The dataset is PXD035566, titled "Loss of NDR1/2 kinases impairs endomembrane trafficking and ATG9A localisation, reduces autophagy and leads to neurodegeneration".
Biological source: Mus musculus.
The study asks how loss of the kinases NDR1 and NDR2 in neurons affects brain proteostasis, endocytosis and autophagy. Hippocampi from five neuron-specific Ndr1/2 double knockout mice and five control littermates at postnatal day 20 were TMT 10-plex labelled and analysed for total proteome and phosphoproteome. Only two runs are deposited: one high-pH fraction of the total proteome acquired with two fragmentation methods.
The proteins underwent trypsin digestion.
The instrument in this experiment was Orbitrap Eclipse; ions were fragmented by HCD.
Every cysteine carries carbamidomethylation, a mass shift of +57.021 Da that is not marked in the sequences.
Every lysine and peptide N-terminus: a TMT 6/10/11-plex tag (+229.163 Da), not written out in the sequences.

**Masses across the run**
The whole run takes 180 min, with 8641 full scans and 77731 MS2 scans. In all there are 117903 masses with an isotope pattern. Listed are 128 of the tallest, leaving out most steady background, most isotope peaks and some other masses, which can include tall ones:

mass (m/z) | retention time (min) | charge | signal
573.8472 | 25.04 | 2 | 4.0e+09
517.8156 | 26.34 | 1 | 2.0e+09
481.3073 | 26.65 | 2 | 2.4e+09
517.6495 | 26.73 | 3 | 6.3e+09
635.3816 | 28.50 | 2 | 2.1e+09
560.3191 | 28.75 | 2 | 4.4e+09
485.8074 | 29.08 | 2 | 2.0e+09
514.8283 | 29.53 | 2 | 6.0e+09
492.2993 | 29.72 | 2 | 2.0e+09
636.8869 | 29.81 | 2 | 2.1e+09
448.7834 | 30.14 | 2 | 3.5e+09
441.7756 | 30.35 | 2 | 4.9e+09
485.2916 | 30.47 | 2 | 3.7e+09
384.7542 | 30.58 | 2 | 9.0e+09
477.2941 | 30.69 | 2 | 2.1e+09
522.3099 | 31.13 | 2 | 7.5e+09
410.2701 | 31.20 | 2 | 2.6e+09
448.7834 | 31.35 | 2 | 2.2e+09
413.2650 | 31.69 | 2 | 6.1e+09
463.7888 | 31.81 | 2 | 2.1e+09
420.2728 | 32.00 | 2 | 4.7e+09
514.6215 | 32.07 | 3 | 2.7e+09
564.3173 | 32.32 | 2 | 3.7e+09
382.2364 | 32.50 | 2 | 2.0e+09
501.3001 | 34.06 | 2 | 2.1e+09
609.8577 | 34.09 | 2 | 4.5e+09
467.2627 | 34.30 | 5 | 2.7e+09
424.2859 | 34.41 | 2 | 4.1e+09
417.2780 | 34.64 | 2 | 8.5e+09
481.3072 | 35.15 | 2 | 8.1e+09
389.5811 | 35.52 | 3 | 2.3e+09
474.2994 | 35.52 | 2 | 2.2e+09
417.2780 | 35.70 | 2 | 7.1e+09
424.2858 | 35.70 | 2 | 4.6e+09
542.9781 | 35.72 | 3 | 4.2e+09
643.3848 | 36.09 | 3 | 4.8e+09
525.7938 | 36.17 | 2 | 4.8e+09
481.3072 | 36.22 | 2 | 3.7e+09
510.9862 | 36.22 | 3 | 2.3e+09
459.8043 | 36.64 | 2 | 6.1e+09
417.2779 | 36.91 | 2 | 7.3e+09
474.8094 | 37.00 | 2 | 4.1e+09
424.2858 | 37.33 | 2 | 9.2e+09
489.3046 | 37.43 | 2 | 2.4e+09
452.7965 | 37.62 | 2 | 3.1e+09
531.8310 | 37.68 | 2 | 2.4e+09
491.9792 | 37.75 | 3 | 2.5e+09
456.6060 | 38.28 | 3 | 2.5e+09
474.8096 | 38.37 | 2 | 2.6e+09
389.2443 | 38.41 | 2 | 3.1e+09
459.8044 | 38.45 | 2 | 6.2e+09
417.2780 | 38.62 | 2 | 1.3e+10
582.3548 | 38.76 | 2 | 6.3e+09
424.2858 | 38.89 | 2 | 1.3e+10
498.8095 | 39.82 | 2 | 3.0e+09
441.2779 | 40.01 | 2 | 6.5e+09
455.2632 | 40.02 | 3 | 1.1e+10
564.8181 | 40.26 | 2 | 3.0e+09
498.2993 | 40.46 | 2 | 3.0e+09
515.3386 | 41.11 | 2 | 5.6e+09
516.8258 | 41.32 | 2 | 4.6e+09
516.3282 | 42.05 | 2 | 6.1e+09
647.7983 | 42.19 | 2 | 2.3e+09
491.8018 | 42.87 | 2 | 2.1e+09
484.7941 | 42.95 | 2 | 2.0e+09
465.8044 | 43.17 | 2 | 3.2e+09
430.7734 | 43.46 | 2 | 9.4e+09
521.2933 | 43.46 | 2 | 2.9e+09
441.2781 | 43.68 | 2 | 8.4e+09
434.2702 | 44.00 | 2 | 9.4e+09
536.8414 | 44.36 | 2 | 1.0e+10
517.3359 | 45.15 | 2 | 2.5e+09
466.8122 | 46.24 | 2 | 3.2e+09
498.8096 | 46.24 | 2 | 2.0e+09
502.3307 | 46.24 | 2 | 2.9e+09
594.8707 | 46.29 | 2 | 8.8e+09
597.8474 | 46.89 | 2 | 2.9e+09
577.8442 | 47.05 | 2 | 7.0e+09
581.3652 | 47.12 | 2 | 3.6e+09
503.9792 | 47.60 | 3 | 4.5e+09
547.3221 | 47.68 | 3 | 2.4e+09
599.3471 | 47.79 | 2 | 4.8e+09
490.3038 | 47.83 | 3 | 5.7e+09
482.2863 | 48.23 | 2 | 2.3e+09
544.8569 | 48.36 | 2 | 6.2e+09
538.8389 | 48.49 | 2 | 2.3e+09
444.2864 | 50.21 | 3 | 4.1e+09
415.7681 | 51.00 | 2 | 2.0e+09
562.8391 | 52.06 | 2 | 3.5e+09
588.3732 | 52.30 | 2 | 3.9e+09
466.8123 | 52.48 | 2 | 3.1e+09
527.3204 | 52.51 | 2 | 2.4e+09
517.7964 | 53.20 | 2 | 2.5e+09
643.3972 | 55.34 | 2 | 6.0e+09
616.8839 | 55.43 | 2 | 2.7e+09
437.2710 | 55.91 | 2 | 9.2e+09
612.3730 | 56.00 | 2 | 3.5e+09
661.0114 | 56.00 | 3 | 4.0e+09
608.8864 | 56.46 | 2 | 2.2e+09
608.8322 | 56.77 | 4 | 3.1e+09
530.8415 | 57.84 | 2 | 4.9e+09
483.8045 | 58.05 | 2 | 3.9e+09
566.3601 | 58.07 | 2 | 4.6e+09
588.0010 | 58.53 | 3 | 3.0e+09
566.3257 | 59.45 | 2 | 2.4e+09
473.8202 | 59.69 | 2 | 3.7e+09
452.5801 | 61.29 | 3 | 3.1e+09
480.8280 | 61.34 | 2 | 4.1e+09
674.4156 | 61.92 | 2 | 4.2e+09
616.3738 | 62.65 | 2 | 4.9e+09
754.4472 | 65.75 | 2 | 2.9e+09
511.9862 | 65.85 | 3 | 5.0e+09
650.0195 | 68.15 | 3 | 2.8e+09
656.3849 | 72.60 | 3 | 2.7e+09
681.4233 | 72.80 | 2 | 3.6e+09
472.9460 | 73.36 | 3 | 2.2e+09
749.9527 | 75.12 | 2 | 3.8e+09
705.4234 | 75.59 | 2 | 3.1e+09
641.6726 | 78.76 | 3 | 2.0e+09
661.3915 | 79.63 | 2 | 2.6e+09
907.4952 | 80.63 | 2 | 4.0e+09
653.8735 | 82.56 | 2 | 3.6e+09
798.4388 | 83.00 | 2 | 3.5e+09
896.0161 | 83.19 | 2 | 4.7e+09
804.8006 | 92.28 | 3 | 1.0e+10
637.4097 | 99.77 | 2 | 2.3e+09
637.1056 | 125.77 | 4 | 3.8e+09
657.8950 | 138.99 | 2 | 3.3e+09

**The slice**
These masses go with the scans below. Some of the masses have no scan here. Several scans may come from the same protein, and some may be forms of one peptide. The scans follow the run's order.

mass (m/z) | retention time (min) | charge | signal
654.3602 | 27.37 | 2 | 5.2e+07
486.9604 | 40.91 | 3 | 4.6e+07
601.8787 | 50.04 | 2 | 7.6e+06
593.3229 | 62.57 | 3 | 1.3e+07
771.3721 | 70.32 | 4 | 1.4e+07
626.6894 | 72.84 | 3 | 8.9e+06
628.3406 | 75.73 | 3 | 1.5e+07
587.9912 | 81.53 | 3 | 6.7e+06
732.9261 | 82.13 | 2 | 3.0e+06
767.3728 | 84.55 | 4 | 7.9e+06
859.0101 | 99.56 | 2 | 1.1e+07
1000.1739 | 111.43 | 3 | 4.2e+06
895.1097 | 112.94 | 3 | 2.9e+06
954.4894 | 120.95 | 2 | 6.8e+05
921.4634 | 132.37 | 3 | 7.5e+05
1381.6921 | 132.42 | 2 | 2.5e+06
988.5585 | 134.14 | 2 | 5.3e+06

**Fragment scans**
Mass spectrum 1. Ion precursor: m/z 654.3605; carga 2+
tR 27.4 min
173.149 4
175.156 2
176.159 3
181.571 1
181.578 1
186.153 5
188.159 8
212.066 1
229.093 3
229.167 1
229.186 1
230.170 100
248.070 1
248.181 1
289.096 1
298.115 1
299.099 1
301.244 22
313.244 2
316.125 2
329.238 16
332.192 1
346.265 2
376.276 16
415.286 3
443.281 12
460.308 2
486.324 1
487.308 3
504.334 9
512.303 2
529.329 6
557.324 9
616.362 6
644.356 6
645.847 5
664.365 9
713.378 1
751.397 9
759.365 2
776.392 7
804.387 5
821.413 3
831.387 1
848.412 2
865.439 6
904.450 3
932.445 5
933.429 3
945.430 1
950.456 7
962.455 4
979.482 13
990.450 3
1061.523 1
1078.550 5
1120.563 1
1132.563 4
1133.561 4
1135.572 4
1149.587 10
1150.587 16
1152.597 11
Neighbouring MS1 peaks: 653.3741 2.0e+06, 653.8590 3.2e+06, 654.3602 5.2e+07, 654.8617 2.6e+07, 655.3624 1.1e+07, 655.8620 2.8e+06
Annotation:
  376.276 y1 +K
  504.334 y2 +Q
  664.365 y3 +C
  751.397 y4 +S
  865.439 y5 +N
  979.482 y6 +N
  329.238 b1 +V
  443.281 b2 +N
  557.324 b3 +N
  644.356 b4 +S
  804.387 b5 +C
  932.445 b6 +Q
  486.324 y2-H2O
  487.308 y2-NH3
  848.412 y5-NH3
  962.455 y6-NH3
  301.244 a1
  415.286 a2
  529.329 a3
  616.362 a4
  776.392 a5
  904.450 a6
  645.847 p-NH3^2
  298.115 internal NNS-H2O
  316.125 internal NNS
  230.170 cleaved tag
Putative peptide: VNNSCQK
Confidence: 0.99
Source protein: N-acylneuraminate cytidylyltransferase (Cmas, Q99KK2)

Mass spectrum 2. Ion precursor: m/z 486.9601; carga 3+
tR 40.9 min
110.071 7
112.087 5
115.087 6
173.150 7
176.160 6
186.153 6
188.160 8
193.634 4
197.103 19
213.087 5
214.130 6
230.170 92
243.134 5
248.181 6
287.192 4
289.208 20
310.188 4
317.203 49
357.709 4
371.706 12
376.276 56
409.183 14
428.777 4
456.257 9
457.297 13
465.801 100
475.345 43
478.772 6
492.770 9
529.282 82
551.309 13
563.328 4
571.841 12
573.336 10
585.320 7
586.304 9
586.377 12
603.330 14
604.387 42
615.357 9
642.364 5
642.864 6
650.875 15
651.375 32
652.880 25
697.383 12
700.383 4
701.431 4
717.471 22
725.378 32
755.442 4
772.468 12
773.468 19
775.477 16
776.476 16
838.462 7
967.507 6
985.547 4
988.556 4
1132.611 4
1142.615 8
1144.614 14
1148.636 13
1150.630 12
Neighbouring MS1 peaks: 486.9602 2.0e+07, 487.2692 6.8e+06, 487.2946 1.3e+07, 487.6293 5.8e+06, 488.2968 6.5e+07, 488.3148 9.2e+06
Annotation:
  376.276 y1 +K
  475.345 y2 +V
  604.387 y3 +E
  717.471 y4 +I
  465.801 y6^2 +GR
  571.841 y8^2 +PD
  317.203 b1 +S
  529.282 b3 +PD
  586.304 b4 +G
  371.706 b5^2 +R
  492.770 b7^2 +IE
  586.377 y3-H2O
  428.777 y5-NH3^2
  563.328 y8-NH3^2
  725.378 b5-NH3
  838.462 b6-NH3
  967.507 b7-NH3
  289.208 a1
  213.087 internal PD
  214.130 internal GR
  243.134 internal IE
  456.257 internal GRIE
  112.087 imm. R-NH3
  230.170 cleaved tag
Putative peptide: SPDGRIEVK
Confidence: 0.99
Source protein: Neural cell adhesion molecule 2 (Ncam2, O35136)

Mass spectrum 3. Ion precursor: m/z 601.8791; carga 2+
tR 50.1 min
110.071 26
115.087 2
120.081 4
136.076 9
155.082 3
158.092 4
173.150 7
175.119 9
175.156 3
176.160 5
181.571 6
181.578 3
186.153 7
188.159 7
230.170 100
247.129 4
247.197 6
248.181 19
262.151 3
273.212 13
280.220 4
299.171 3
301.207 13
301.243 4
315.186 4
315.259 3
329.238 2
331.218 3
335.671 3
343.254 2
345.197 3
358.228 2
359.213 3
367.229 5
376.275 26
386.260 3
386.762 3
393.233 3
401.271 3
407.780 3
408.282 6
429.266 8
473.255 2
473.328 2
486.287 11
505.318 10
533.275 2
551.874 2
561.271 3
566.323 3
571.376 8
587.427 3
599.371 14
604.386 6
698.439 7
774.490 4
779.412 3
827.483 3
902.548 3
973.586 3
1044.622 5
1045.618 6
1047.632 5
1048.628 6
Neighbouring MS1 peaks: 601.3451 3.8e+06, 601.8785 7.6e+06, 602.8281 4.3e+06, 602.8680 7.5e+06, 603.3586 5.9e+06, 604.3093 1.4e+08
Annotation:
  376.275 y1 +K
  505.318 y2 +E
  604.386 y3 +V
  774.490 y5 +GL
  902.548 y6 +Q
  301.207 b1 +A
  429.266 b2 +Q
  486.287 b3 +G
  599.371 b4 +L
  698.439 b5 +V
  827.483 b6 +E
  273.212 a1
  401.271 a2
  571.376 a4
  299.171 internal QGL
  230.170 cleaved tag
Putative peptide: AQGLVEK
Confidence: 0.99
Source protein: Tubby-related protein 3 (Tulp3, O88413)

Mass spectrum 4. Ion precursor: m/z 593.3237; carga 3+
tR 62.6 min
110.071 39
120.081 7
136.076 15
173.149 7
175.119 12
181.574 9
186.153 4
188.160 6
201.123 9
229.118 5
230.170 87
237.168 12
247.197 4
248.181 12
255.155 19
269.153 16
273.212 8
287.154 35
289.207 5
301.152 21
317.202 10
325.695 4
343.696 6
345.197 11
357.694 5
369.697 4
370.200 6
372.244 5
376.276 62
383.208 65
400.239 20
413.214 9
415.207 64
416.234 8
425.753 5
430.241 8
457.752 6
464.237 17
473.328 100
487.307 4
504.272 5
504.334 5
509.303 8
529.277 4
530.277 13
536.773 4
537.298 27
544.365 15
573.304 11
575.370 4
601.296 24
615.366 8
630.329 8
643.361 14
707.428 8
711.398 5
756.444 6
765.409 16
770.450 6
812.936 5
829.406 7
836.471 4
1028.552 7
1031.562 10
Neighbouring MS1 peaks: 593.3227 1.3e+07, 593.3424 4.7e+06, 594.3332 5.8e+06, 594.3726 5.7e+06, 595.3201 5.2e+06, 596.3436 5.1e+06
Annotation:
  376.276 y1 +K
  473.328 y2 +P
  237.168 y2^2
  544.365 y3 +A
  707.428 y4 +Y
  836.471 y5 +E
  317.202 b1 +S
  464.237 b2 +M[Oxidation]
  601.296 b3 +H
  301.152 b3^2
  357.694 b4^2 +L
  829.406 b5 +D
  415.207 b5^2
  400.239 b2-CH4SO
  537.298 b3-CH4SO
  765.409 b5-CH4SO
  289.207 a1
  573.304 a3
  201.123 internal LD-CO
  229.118 internal LD
  110.071 imm. H
  136.076 imm. Y
  230.170 cleaved tag
Putative peptide: SM[Oxidation]HLDIEYAPK
Confidence: 0.99
Source protein: Neural cell adhesion molecule 2 (Ncam2, O35136)
Looks chimeric with: ADNLIPGTR (2+), giving y1 175.119, b2 416.234, y4 430.241, b3 530.277, b4 643.361, b5 756.444, y7 770.450

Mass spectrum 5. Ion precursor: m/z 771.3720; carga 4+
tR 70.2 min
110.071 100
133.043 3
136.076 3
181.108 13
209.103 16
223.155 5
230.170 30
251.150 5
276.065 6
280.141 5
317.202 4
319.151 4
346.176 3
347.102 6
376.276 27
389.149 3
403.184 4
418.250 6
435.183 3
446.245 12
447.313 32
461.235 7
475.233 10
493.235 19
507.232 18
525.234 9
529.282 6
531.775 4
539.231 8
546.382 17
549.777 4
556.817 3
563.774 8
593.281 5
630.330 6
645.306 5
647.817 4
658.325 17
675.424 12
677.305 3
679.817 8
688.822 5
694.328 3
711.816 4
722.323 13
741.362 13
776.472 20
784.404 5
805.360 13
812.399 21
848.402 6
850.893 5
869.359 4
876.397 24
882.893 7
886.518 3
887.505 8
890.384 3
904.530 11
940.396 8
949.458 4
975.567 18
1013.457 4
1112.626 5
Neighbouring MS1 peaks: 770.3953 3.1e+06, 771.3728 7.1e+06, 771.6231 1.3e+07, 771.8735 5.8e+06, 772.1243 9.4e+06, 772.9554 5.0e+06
Annotation:
  376.276 y1 +K
  447.313 y2 +A
  546.382 y3 +V
  675.424 y4 +E
  776.472 y5 +T
  904.530 y6 +Q
  975.567 y7 +A
  1112.626 y8 +H
  556.817 y8^2
  317.202 b1 +S
  446.245 b2 +E
  593.281 b3 +M[Oxidation]
  722.323 b4 +E
  869.359 b5 +M[Oxidation]
  940.396 b6 +A
  539.231 b7^2 +H
  677.305 b9^2 +LY
  886.518 y6-H2O
  887.505 y6-NH3
  529.282 b3-CH4SO
  658.325 b4-CH4SO
  805.360 b5-CH4SO
  876.397 b6-CH4SO
  1013.457 b7-CH4SO
  711.816 b10-H2O^2
  418.250 a2
  694.328 a4
  181.108 internal AH-CO
  209.103 internal AH
  223.155 internal HL-CO
  251.150 internal HL
  276.065 internal CD
  280.141 internal AAH
  347.102 internal CDA
  389.149 internal LCD
  110.071 imm. H
  133.043 imm. C(cam)
  136.076 imm. Y
  230.170 cleaved tag
Putative peptide: SEM[Oxidation]EM[Oxidation]AHLYSLCDAAHAQTEVAK
Confidence: 0.99
Source protein: Mitochondrial import receptor subunit TOM70 (Tomm70, Q9CZW5)

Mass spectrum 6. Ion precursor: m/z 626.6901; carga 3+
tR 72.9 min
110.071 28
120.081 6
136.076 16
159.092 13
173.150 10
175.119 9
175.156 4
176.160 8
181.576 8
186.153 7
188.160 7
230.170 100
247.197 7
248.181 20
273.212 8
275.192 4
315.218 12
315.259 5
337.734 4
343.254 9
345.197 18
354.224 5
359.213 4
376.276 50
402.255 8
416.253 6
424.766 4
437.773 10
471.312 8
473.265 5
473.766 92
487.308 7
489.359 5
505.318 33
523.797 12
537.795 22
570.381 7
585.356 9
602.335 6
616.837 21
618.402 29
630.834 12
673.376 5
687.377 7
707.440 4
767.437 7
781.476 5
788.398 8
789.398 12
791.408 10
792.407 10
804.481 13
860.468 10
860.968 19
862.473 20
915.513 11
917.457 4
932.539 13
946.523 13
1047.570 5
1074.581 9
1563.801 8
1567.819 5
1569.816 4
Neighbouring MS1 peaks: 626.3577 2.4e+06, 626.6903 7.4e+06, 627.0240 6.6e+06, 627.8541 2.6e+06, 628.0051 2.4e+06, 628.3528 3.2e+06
Annotation:
  376.276 y1 +K
  505.318 y2 +E
  618.402 y3 +L
  804.481 y4 +W
  932.539 y5 +Q
  1047.570 y6 +D
  767.437 y8^2 +KE
  345.197 b1 +D
  416.253 b3^2 +KE
  946.523 b4 +D
  473.766 b4^2
  1074.581 b5 +Q
  537.795 b5^2
  630.834 b6^2 +W
  687.377 b7^2 +L
  487.308 y2-H2O
  915.513 y5-NH3
  602.335 internal KED
  159.092 imm. W
  230.170 cleaved tag
Putative peptide: DKEDQWLEK
Confidence: 0.99
Source protein: Neural cell adhesion molecule 2 (Ncam2, O35136)

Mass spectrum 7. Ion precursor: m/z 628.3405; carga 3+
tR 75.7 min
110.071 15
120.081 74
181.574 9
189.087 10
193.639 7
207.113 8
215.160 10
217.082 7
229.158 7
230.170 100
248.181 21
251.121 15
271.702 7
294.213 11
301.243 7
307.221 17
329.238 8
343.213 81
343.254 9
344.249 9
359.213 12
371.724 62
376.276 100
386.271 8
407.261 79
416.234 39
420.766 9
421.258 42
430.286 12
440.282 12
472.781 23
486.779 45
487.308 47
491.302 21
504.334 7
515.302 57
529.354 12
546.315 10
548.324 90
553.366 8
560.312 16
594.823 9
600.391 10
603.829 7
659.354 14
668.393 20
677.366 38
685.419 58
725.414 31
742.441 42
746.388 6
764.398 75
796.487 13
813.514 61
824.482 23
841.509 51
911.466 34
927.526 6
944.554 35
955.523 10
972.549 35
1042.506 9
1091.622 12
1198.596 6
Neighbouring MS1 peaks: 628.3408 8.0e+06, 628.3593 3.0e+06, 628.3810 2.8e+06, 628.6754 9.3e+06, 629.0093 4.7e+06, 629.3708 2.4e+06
Annotation:
  376.276 y1 +K
  491.302 y2 +D
  548.324 y3 +G
  677.366 y4 +E
  764.398 y5 +S
  911.466 y6 +F
  1042.506 y7 +M
  1198.596 y9 +GV
  386.271 b1 +R
  193.639 b1^2
  229.158 b2^2 +A
  685.419 b4 +ID
  343.213 b4^2
  742.441 b5 +G
  371.724 b5^2
  841.509 b6 +V
  421.258 b6^2
  972.549 b7 +M
  486.779 b7^2
  560.312 b8^2 +F
  603.829 b9^2 +S
  659.354 y4-H2O
  746.388 y5-H2O
  440.282 b2-NH3
  553.366 b3-NH3
  668.393 b4-NH3
  725.414 b5-NH3
  824.482 b6-NH3
  955.523 b7-NH3
  594.823 b9-H2O^2
  813.514 a6
  944.554 a7
  189.087 internal SE-CO
  217.082 internal SE
  120.081 imm. F
  230.170 cleaved tag
Putative peptide: RAIDGVMFSEGDK
Confidence: 0.99
Source protein: Neural cell adhesion molecule 2 (Ncam2, O35136)

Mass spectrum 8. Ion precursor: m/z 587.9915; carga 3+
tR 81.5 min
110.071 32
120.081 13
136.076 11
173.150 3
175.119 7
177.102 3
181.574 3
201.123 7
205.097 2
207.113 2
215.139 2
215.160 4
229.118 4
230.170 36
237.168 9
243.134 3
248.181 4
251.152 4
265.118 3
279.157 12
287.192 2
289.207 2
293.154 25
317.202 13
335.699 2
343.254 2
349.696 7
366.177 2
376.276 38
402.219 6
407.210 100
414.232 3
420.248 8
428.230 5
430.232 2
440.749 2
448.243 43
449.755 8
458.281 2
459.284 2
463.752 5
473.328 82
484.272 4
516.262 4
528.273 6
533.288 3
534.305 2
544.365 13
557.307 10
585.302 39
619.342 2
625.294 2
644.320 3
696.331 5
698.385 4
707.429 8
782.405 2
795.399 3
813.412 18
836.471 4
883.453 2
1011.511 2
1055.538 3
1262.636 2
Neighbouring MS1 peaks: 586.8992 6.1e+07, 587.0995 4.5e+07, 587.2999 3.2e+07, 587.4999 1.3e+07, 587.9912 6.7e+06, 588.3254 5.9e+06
Relative to scan 4, this peptide measures about 16.00 Da lighter. The peaks in common include that scan's b1, y1, y2, y2^2, y3, y4 and y5. Moved by the same mass, divided by the ion's charge: that scan's b2 to 448.243, b3 to 585.302, b3^2 to 293.154, b4^2 to 349.696, b5 to 813.412.
Annotation:
  376.276 y1 +K
  473.328 y2 +P
  237.168 y2^2
  544.365 y3 +A
  707.429 y4 +Y
  836.471 y5 +E
  317.202 b1 +S
  448.243 b2 +M
  585.302 b3 +H
  293.154 b3^2
  698.385 b4 +L
  349.696 b4^2
  813.412 b5 +D
  407.210 b5^2
  463.752 b6^2 +I
  1055.538 b7 +E
  528.273 b7^2
  430.232 b2-H2O
  795.399 b5-H2O
  289.207 a1
  420.248 a2
  557.307 a3
  201.123 internal LD-CO
  215.139 internal IE-CO
  229.118 internal LD
  243.134 internal IE
  251.152 internal HL
  366.177 internal HLD
  110.071 imm. H
  136.076 imm. Y
  230.170 cleaved tag
Putative peptide: SMHLDIEYAPK
Confidence: 0.99
Source protein: Neural cell adhesion molecule 2 (Ncam2, O35136)

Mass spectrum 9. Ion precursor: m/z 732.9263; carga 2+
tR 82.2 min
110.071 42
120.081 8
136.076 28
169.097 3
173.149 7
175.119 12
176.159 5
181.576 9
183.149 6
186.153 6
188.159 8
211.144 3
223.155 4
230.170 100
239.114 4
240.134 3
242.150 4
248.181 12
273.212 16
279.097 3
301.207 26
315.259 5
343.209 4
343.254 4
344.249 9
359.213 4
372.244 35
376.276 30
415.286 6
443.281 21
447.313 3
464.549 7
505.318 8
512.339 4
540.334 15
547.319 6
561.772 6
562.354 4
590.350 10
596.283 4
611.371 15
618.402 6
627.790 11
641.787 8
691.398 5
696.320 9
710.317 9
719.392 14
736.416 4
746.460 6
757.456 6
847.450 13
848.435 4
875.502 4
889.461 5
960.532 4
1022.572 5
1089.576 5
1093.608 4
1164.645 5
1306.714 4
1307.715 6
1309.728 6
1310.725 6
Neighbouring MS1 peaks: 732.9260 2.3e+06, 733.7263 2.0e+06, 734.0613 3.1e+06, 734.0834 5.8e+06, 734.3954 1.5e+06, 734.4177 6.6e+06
Annotation:
  376.276 y1 +K
  505.318 y2 +Q[Deamidated]
  618.402 y3 +L
  746.460 y4 +Q
  875.502 y5 +E
  1022.572 y6 +F
  1093.608 y7 +A
  1164.645 y8 +A
  301.207 b1 +A
  372.244 b2 +A
  443.281 b3 +A
  590.350 b4 +F
  719.392 b5 +E
  847.450 b6 +Q
  960.532 b7 +L
  1089.576 b8 +Q[Deamidated]
  273.212 a1
  344.249 a2
  415.286 a3
  562.354 a4
  691.398 a5
  120.081 imm. F
  230.170 cleaved tag
Putative peptide: AAAFEQLQ[Deamidated]K
Confidence: 0.99
Source protein: Mitochondrial import receptor subunit TOM70 (Tomm70, Q9CZW5)

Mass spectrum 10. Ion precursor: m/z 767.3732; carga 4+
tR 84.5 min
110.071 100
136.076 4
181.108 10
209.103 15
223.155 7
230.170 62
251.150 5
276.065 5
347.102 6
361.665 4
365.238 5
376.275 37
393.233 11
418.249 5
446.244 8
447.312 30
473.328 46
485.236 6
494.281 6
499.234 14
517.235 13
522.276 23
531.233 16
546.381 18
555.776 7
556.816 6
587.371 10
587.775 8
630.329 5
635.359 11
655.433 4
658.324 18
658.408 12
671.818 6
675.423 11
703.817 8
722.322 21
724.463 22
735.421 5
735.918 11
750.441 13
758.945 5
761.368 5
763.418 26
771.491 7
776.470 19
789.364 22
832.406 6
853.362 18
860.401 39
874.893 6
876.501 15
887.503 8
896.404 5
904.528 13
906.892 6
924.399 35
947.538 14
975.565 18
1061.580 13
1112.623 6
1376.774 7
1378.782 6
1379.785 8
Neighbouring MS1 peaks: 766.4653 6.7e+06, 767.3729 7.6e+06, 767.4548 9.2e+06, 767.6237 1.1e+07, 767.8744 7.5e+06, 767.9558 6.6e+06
Relative to scan 5, the neutral mass is about 16.00 Da lighter. The peaks in common include scan 5's y2, y3, y4, y5, y6, y7, y8 and y8^2. Shifted by that mass, divided by the ion's charge: that scan's b5 to 853.362, b6 to 924.399, b7^2 to 531.233.
Annotation:
  376.275 y1 +K
  447.312 y2 +A
  546.381 y3 +V
  675.423 y4 +E
  776.470 y5 +T
  904.528 y6 +Q
  975.565 y7 +A
  1112.623 y8 +H
  556.816 y8^2
  446.244 b2 +SE
  722.322 b4 +M[Oxidation]E
  853.362 b5 +M
  924.399 b6 +A
  531.233 b7^2 +H
  587.775 b8^2 +L
  906.892 b13^2
  887.503 y6-NH3
  658.324 b4-CH4SO
  789.364 b5-CH4SO
  860.401 b6-CH4SO
  703.817 b10-H2O^2
  418.249 a2
  896.404 a6
  181.108 internal AH-CO
  209.103 internal AH
  223.155 internal HL-CO
  251.150 internal HL
  276.065 internal CD
  347.102 internal CDA
  110.071 imm. H
  136.076 imm. Y
  230.170 cleaved tag
Putative peptide: SEM[Oxidation]EMAHLYSLCDAAHAQTEVAK
Confidence: 0.99
Source protein: Mitochondrial import receptor subunit TOM70 (Tomm70, Q9CZW5)

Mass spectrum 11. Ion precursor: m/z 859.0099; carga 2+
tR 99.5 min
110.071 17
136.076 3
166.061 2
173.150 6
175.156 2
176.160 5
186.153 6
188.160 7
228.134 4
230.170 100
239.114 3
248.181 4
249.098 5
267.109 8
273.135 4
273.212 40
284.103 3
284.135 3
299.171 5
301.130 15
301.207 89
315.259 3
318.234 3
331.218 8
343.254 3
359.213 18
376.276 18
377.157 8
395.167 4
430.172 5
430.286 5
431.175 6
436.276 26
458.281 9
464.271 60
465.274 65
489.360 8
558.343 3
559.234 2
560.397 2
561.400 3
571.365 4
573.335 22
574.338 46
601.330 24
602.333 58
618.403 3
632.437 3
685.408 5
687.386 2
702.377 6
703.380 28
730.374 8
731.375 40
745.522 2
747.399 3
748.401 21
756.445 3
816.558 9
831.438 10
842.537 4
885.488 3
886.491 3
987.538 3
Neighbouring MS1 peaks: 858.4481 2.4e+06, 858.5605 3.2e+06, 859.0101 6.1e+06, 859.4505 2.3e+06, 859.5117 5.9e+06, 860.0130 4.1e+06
Annotation:
  376.276 y1 +K
  489.360 y2 +I
  618.403 y3 +E
  359.213 b1 +E
  458.281 b2 +V
  571.365 b3 +L
  685.408 b4 +N
  756.445 b5 +A
  885.488 b6 +E
  331.218 a1
  430.286 a2
  230.170 cleaved tag
  886.491 b6 13C
Putative peptide: EVLNAETIEIK
Confidence: 0.90
Source protein: Neural cell adhesion molecule 2 (Ncam2, O35136)

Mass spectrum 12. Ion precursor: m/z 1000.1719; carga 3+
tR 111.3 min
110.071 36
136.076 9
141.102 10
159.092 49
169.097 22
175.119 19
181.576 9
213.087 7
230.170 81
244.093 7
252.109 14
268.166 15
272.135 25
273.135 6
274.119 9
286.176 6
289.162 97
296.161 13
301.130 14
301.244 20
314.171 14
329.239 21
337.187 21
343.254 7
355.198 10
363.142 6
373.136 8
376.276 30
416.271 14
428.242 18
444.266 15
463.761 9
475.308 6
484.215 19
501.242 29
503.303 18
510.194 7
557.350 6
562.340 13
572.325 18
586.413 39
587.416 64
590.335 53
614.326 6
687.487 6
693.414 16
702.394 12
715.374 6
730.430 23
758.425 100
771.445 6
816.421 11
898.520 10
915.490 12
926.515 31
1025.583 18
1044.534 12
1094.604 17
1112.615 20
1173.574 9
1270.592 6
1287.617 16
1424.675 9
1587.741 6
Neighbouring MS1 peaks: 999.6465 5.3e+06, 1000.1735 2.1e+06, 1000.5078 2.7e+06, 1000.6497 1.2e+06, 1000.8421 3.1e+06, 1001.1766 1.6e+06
Annotation:
  175.119 y1 +R
  289.162 y2 +N
  501.242 y4 +PD
  614.326 y5 +I
  715.374 y6 +T
  816.421 y7 +T
  915.490 y8 +V
  1044.534 y9 +E
  1173.574 y10 +E
  1287.617 y11 +N
  1424.675 y12 +H
  1587.741 y13 +Y
  329.239 b1 +V
  416.271 b2 +S
  503.303 b3 +S
  590.335 b4 +S
  758.425 b6 +PA
  926.515 b8 +PA
  1025.583 b9 +V
  1112.615 b10 +S
  272.135 y2-NH3
  484.215 y4-NH3
  1270.592 y11-NH3
  572.325 b4-H2O
  1094.604 b10-H2O
  301.244 a1
  475.308 a3
  562.340 a4
  730.430 a6
  898.520 a8
  141.102 internal PA-CO
  169.097 internal PA
  213.087 internal PD
  244.093 internal NE
  252.109 internal HN
  268.166 internal PAV
  273.135 internal YH-CO
  274.119 internal SW
  301.130 internal YH
  337.187 internal PAPA
  355.198 internal PAVS
  373.136 internal NEE
  510.194 internal HNEE
  110.071 imm. H
  136.076 imm. Y
  159.092 imm. W
  230.170 cleaved tag
Putative peptide: VSSSPAPAVSWLYHNEEVTTIPDNR
Confidence: 0.99
Source protein: Neural cell adhesion molecule 2 (Ncam2, O35136)

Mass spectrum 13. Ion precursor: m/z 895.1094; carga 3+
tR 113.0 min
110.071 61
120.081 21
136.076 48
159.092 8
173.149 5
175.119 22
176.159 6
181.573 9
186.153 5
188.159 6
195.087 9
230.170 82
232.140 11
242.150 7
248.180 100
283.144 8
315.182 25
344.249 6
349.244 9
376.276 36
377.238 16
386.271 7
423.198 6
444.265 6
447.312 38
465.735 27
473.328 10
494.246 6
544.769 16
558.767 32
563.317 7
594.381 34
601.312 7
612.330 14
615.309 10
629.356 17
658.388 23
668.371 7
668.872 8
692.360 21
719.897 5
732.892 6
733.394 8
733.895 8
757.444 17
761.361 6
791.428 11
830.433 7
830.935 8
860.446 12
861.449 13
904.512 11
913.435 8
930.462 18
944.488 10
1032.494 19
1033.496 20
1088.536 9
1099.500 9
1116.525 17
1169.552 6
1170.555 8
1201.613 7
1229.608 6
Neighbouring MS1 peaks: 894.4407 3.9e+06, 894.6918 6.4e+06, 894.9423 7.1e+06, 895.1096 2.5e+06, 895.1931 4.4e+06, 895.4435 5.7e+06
Annotation:
  376.276 y1 +K
  447.312 y2 +A
  594.381 y3 +F
  757.444 y4 +Y
  904.512 y5 +F
  386.271 b1 +R
  629.356 b3 +QD
  315.182 b3^2
  930.462 b5 +WD
  465.735 b5^2
  494.246 b6^2 +G
  1116.525 b7 +E
  558.767 b7^2
  1229.608 b8 +L
  615.309 b8^2
  761.361 b10^2 +YE
  612.330 b3-NH3
  913.435 b5-NH3
  1099.500 b7-NH3
  1088.536 a7
  1201.613 a8
  120.081 imm. F
  136.076 imm. Y
  159.092 imm. W
  230.170 cleaved tag
Putative peptide: RQDWDGELYENGSFYFAK
Confidence: 0.99
Source protein: N-acylneuraminate cytidylyltransferase (Cmas, Q99KK2)

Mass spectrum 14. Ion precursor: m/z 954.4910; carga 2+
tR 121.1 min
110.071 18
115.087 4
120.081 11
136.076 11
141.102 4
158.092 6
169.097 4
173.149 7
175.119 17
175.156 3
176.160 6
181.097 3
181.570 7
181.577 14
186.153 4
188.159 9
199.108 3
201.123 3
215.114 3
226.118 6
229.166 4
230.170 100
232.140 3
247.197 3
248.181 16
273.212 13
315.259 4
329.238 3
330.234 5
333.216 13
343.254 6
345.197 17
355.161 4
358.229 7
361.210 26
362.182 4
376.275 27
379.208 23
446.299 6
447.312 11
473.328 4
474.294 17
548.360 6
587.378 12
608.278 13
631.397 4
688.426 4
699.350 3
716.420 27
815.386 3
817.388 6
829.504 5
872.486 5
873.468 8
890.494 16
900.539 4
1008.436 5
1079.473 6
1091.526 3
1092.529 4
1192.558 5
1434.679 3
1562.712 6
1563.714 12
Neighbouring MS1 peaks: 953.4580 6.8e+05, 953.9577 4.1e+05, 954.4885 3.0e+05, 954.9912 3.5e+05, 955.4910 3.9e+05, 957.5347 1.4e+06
Annotation:
  175.119 y1 +R
  232.140 y2 +G
  379.208 y3 +F
  608.278 y5 +ND
  1008.436 y9
  1079.473 y10 +A
  1192.558 y11 +I
  1434.679 y13 +LE
  361.210 b1 +M
  474.294 b2 +I
  587.378 b3 +L
  716.420 b4 +E
  829.504 b5 +I
  900.539 b6 +A
  158.092 y1-NH3
  215.114 y2-NH3
  362.182 y3-NH3
  333.216 a1
  446.299 a2
  688.426 a4
  120.081 imm. F
  230.170 cleaved tag
Putative peptide: MILEIAPTSDNDFGR
Confidence: 0.99
Source protein: Neural cell adhesion molecule 2 (Ncam2, O35136)

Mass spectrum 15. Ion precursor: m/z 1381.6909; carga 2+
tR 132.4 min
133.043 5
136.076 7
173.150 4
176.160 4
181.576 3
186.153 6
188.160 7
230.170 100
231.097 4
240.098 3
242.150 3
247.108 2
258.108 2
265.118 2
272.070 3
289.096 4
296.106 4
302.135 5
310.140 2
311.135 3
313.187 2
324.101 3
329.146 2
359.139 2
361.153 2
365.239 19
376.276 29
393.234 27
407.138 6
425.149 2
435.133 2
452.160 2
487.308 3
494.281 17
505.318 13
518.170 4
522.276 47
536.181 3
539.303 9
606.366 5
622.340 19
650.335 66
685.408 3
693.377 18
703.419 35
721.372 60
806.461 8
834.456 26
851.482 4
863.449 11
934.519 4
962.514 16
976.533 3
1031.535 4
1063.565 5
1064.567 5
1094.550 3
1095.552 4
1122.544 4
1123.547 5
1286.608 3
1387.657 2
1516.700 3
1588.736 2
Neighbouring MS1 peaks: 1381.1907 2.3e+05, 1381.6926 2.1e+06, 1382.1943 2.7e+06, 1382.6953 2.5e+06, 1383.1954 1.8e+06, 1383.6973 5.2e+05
Annotation:
  376.276 y1 +K
  505.318 y2 +E
  606.366 y3 +T
  703.419 y4 +P
  863.449 y5 +C
  976.533 y6 +L
  1063.565 y7 +S
  393.234 b1 +Y
  522.276 b2 +E
  650.335 b3 +Q
  721.372 b4 +A
  834.456 b5 +I
  962.514 b6 +Q
  1122.544 b7 +C
  487.308 y2-H2O
  685.408 y4-H2O
  365.239 a1
  494.281 a2
  622.340 a3
  693.377 a4
  806.461 a5
  934.519 a6
  1094.550 a7
  231.097 internal TE
  240.098 internal EQ-H2O
  242.150 internal IQ
  247.108 internal YT-H2O
  258.108 internal EQ
  265.118 internal YT
  289.096 internal QC
  296.106 internal CY-CO
  302.135 internal TEA
  311.135 internal EQA-H2O
  313.187 internal QAI
  324.101 internal CY
  329.146 internal EQA
  359.139 internal CPT
  361.153 internal SLC
  407.138 internal CYT-H2O
  425.149 internal CYT
  452.160 internal QCY
  133.043 imm. C(cam)
  136.076 imm. Y
  230.170 cleaved tag
  1064.567 y7 13C
  1095.552 a7 13C
  1123.547 b7 13C
Putative peptide: YEQAIQCYTEAISLCPTEK
Confidence: 0.99
Source protein: Mitochondrial import receptor subunit TOM70 (Tomm70, Q9CZW5)

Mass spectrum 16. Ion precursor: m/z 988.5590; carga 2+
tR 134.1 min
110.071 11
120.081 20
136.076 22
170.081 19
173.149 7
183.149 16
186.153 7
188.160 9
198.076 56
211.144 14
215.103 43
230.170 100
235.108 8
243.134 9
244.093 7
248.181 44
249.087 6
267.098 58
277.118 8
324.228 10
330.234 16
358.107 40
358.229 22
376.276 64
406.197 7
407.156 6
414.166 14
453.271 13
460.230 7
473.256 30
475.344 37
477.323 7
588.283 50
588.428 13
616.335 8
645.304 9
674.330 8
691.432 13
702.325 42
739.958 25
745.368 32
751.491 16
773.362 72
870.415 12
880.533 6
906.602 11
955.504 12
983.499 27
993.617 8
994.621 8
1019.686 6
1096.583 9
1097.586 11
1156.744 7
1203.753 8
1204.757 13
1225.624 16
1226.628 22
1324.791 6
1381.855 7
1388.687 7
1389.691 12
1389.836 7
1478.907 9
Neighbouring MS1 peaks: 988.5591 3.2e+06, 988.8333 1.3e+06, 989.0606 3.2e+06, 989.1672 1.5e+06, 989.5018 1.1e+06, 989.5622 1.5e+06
Annotation:
  376.276 y1 +K
  475.344 y2 +V
  588.428 y3 +I
  751.491 y4 +Y
  880.533 y5 +E
  993.617 y6 +L
  1203.753 y8 +PI
  358.229 b1 +Q
  473.256 b2 +D
  588.283 b3 +D
  645.304 b4 +G
  702.325 b5 +G
  773.362 b6 +A
  870.415 b7 +P
  983.499 b8 +I
  1096.583 b9 +L
  1225.624 b10 +E
  1388.687 b11 +Y
  330.234 a1
  674.330 a5
  745.368 a6
  955.504 a8
  324.228 internal PIL
  406.197 internal LEY
  453.271 internal PILE
  616.335 internal PILEY
  136.076 imm. Y
  230.170 cleaved tag
  994.621 y6 13C
  1097.586 b9 13C
  1226.628 b10 13C
  1389.691 b11 13C
Putative peptide: QDDGGAPILEYIVK
Confidence: 0.99
Source protein: Neural cell adhesion molecule 2 (Ncam2, O35136)

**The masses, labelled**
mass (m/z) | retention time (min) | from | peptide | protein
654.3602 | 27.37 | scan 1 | VNNSCQK | Cmas
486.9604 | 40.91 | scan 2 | SPDGRIEVK | Ncam2
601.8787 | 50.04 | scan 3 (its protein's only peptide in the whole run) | AQGLVEK | Tulp3 (rests on one peptide)
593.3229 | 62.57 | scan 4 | SM[Oxidation]HLDIEYAPK | Ncam2
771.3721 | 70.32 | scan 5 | SEM[Oxidation]EM[Oxidation]AHLYSLCDAAHAQTEVAK | Tomm70
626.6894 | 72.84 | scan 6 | DKEDQWLEK | Ncam2
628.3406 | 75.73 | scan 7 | RAIDGVMFSEGDK | Ncam2
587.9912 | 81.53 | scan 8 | SMHLDIEYAPK | Ncam2
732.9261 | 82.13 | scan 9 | AAAFEQLQ[Deamidated]K | Tomm70
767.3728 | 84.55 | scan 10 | SEM[Oxidation]EMAHLYSLCDAAHAQTEVAK | Tomm70
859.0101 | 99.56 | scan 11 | EVLNAETIEIK | Ncam2
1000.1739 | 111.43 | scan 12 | VSSSPAPAVSWLYHNEEVTTIPDNR | Ncam2
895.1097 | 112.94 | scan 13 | RQDWDGELYENGSFYFAK | Cmas
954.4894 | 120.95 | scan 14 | MILEIAPTSDNDFGR | Ncam2
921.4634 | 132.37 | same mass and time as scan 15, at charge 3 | YEQAIQCYTEAISLCPTEK | Tomm70
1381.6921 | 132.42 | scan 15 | YEQAIQCYTEAISLCPTEK | Tomm70
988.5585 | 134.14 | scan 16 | QDDGGAPILEYIVK | Ncam2

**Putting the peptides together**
- Scans 1 and 13: 2 peptides of N-acylneuraminate cytidylyltransferase (Cmas, Q99KK2). These scans cover residues 202-219 and 426-432 of its 432 residues.
- Scans 2, 4, 6, 7, 8, 11, 12, 14 and 16: 8 peptides of Neural cell adhesion molecule 2 (Ncam2, O35136). These scans cover residues 138-162, 336-357, 392-402, 458-472, 616-629, 634-642 and 812-822 of its 837 residues.
- Scans 5, 9, 10 and 15: 3 peptides of Mitochondrial import receptor subunit TOM70 (Tomm70, Q9CZW5). These scans cover residues 133-151, 163-171 and 580-602 of its 611 residues.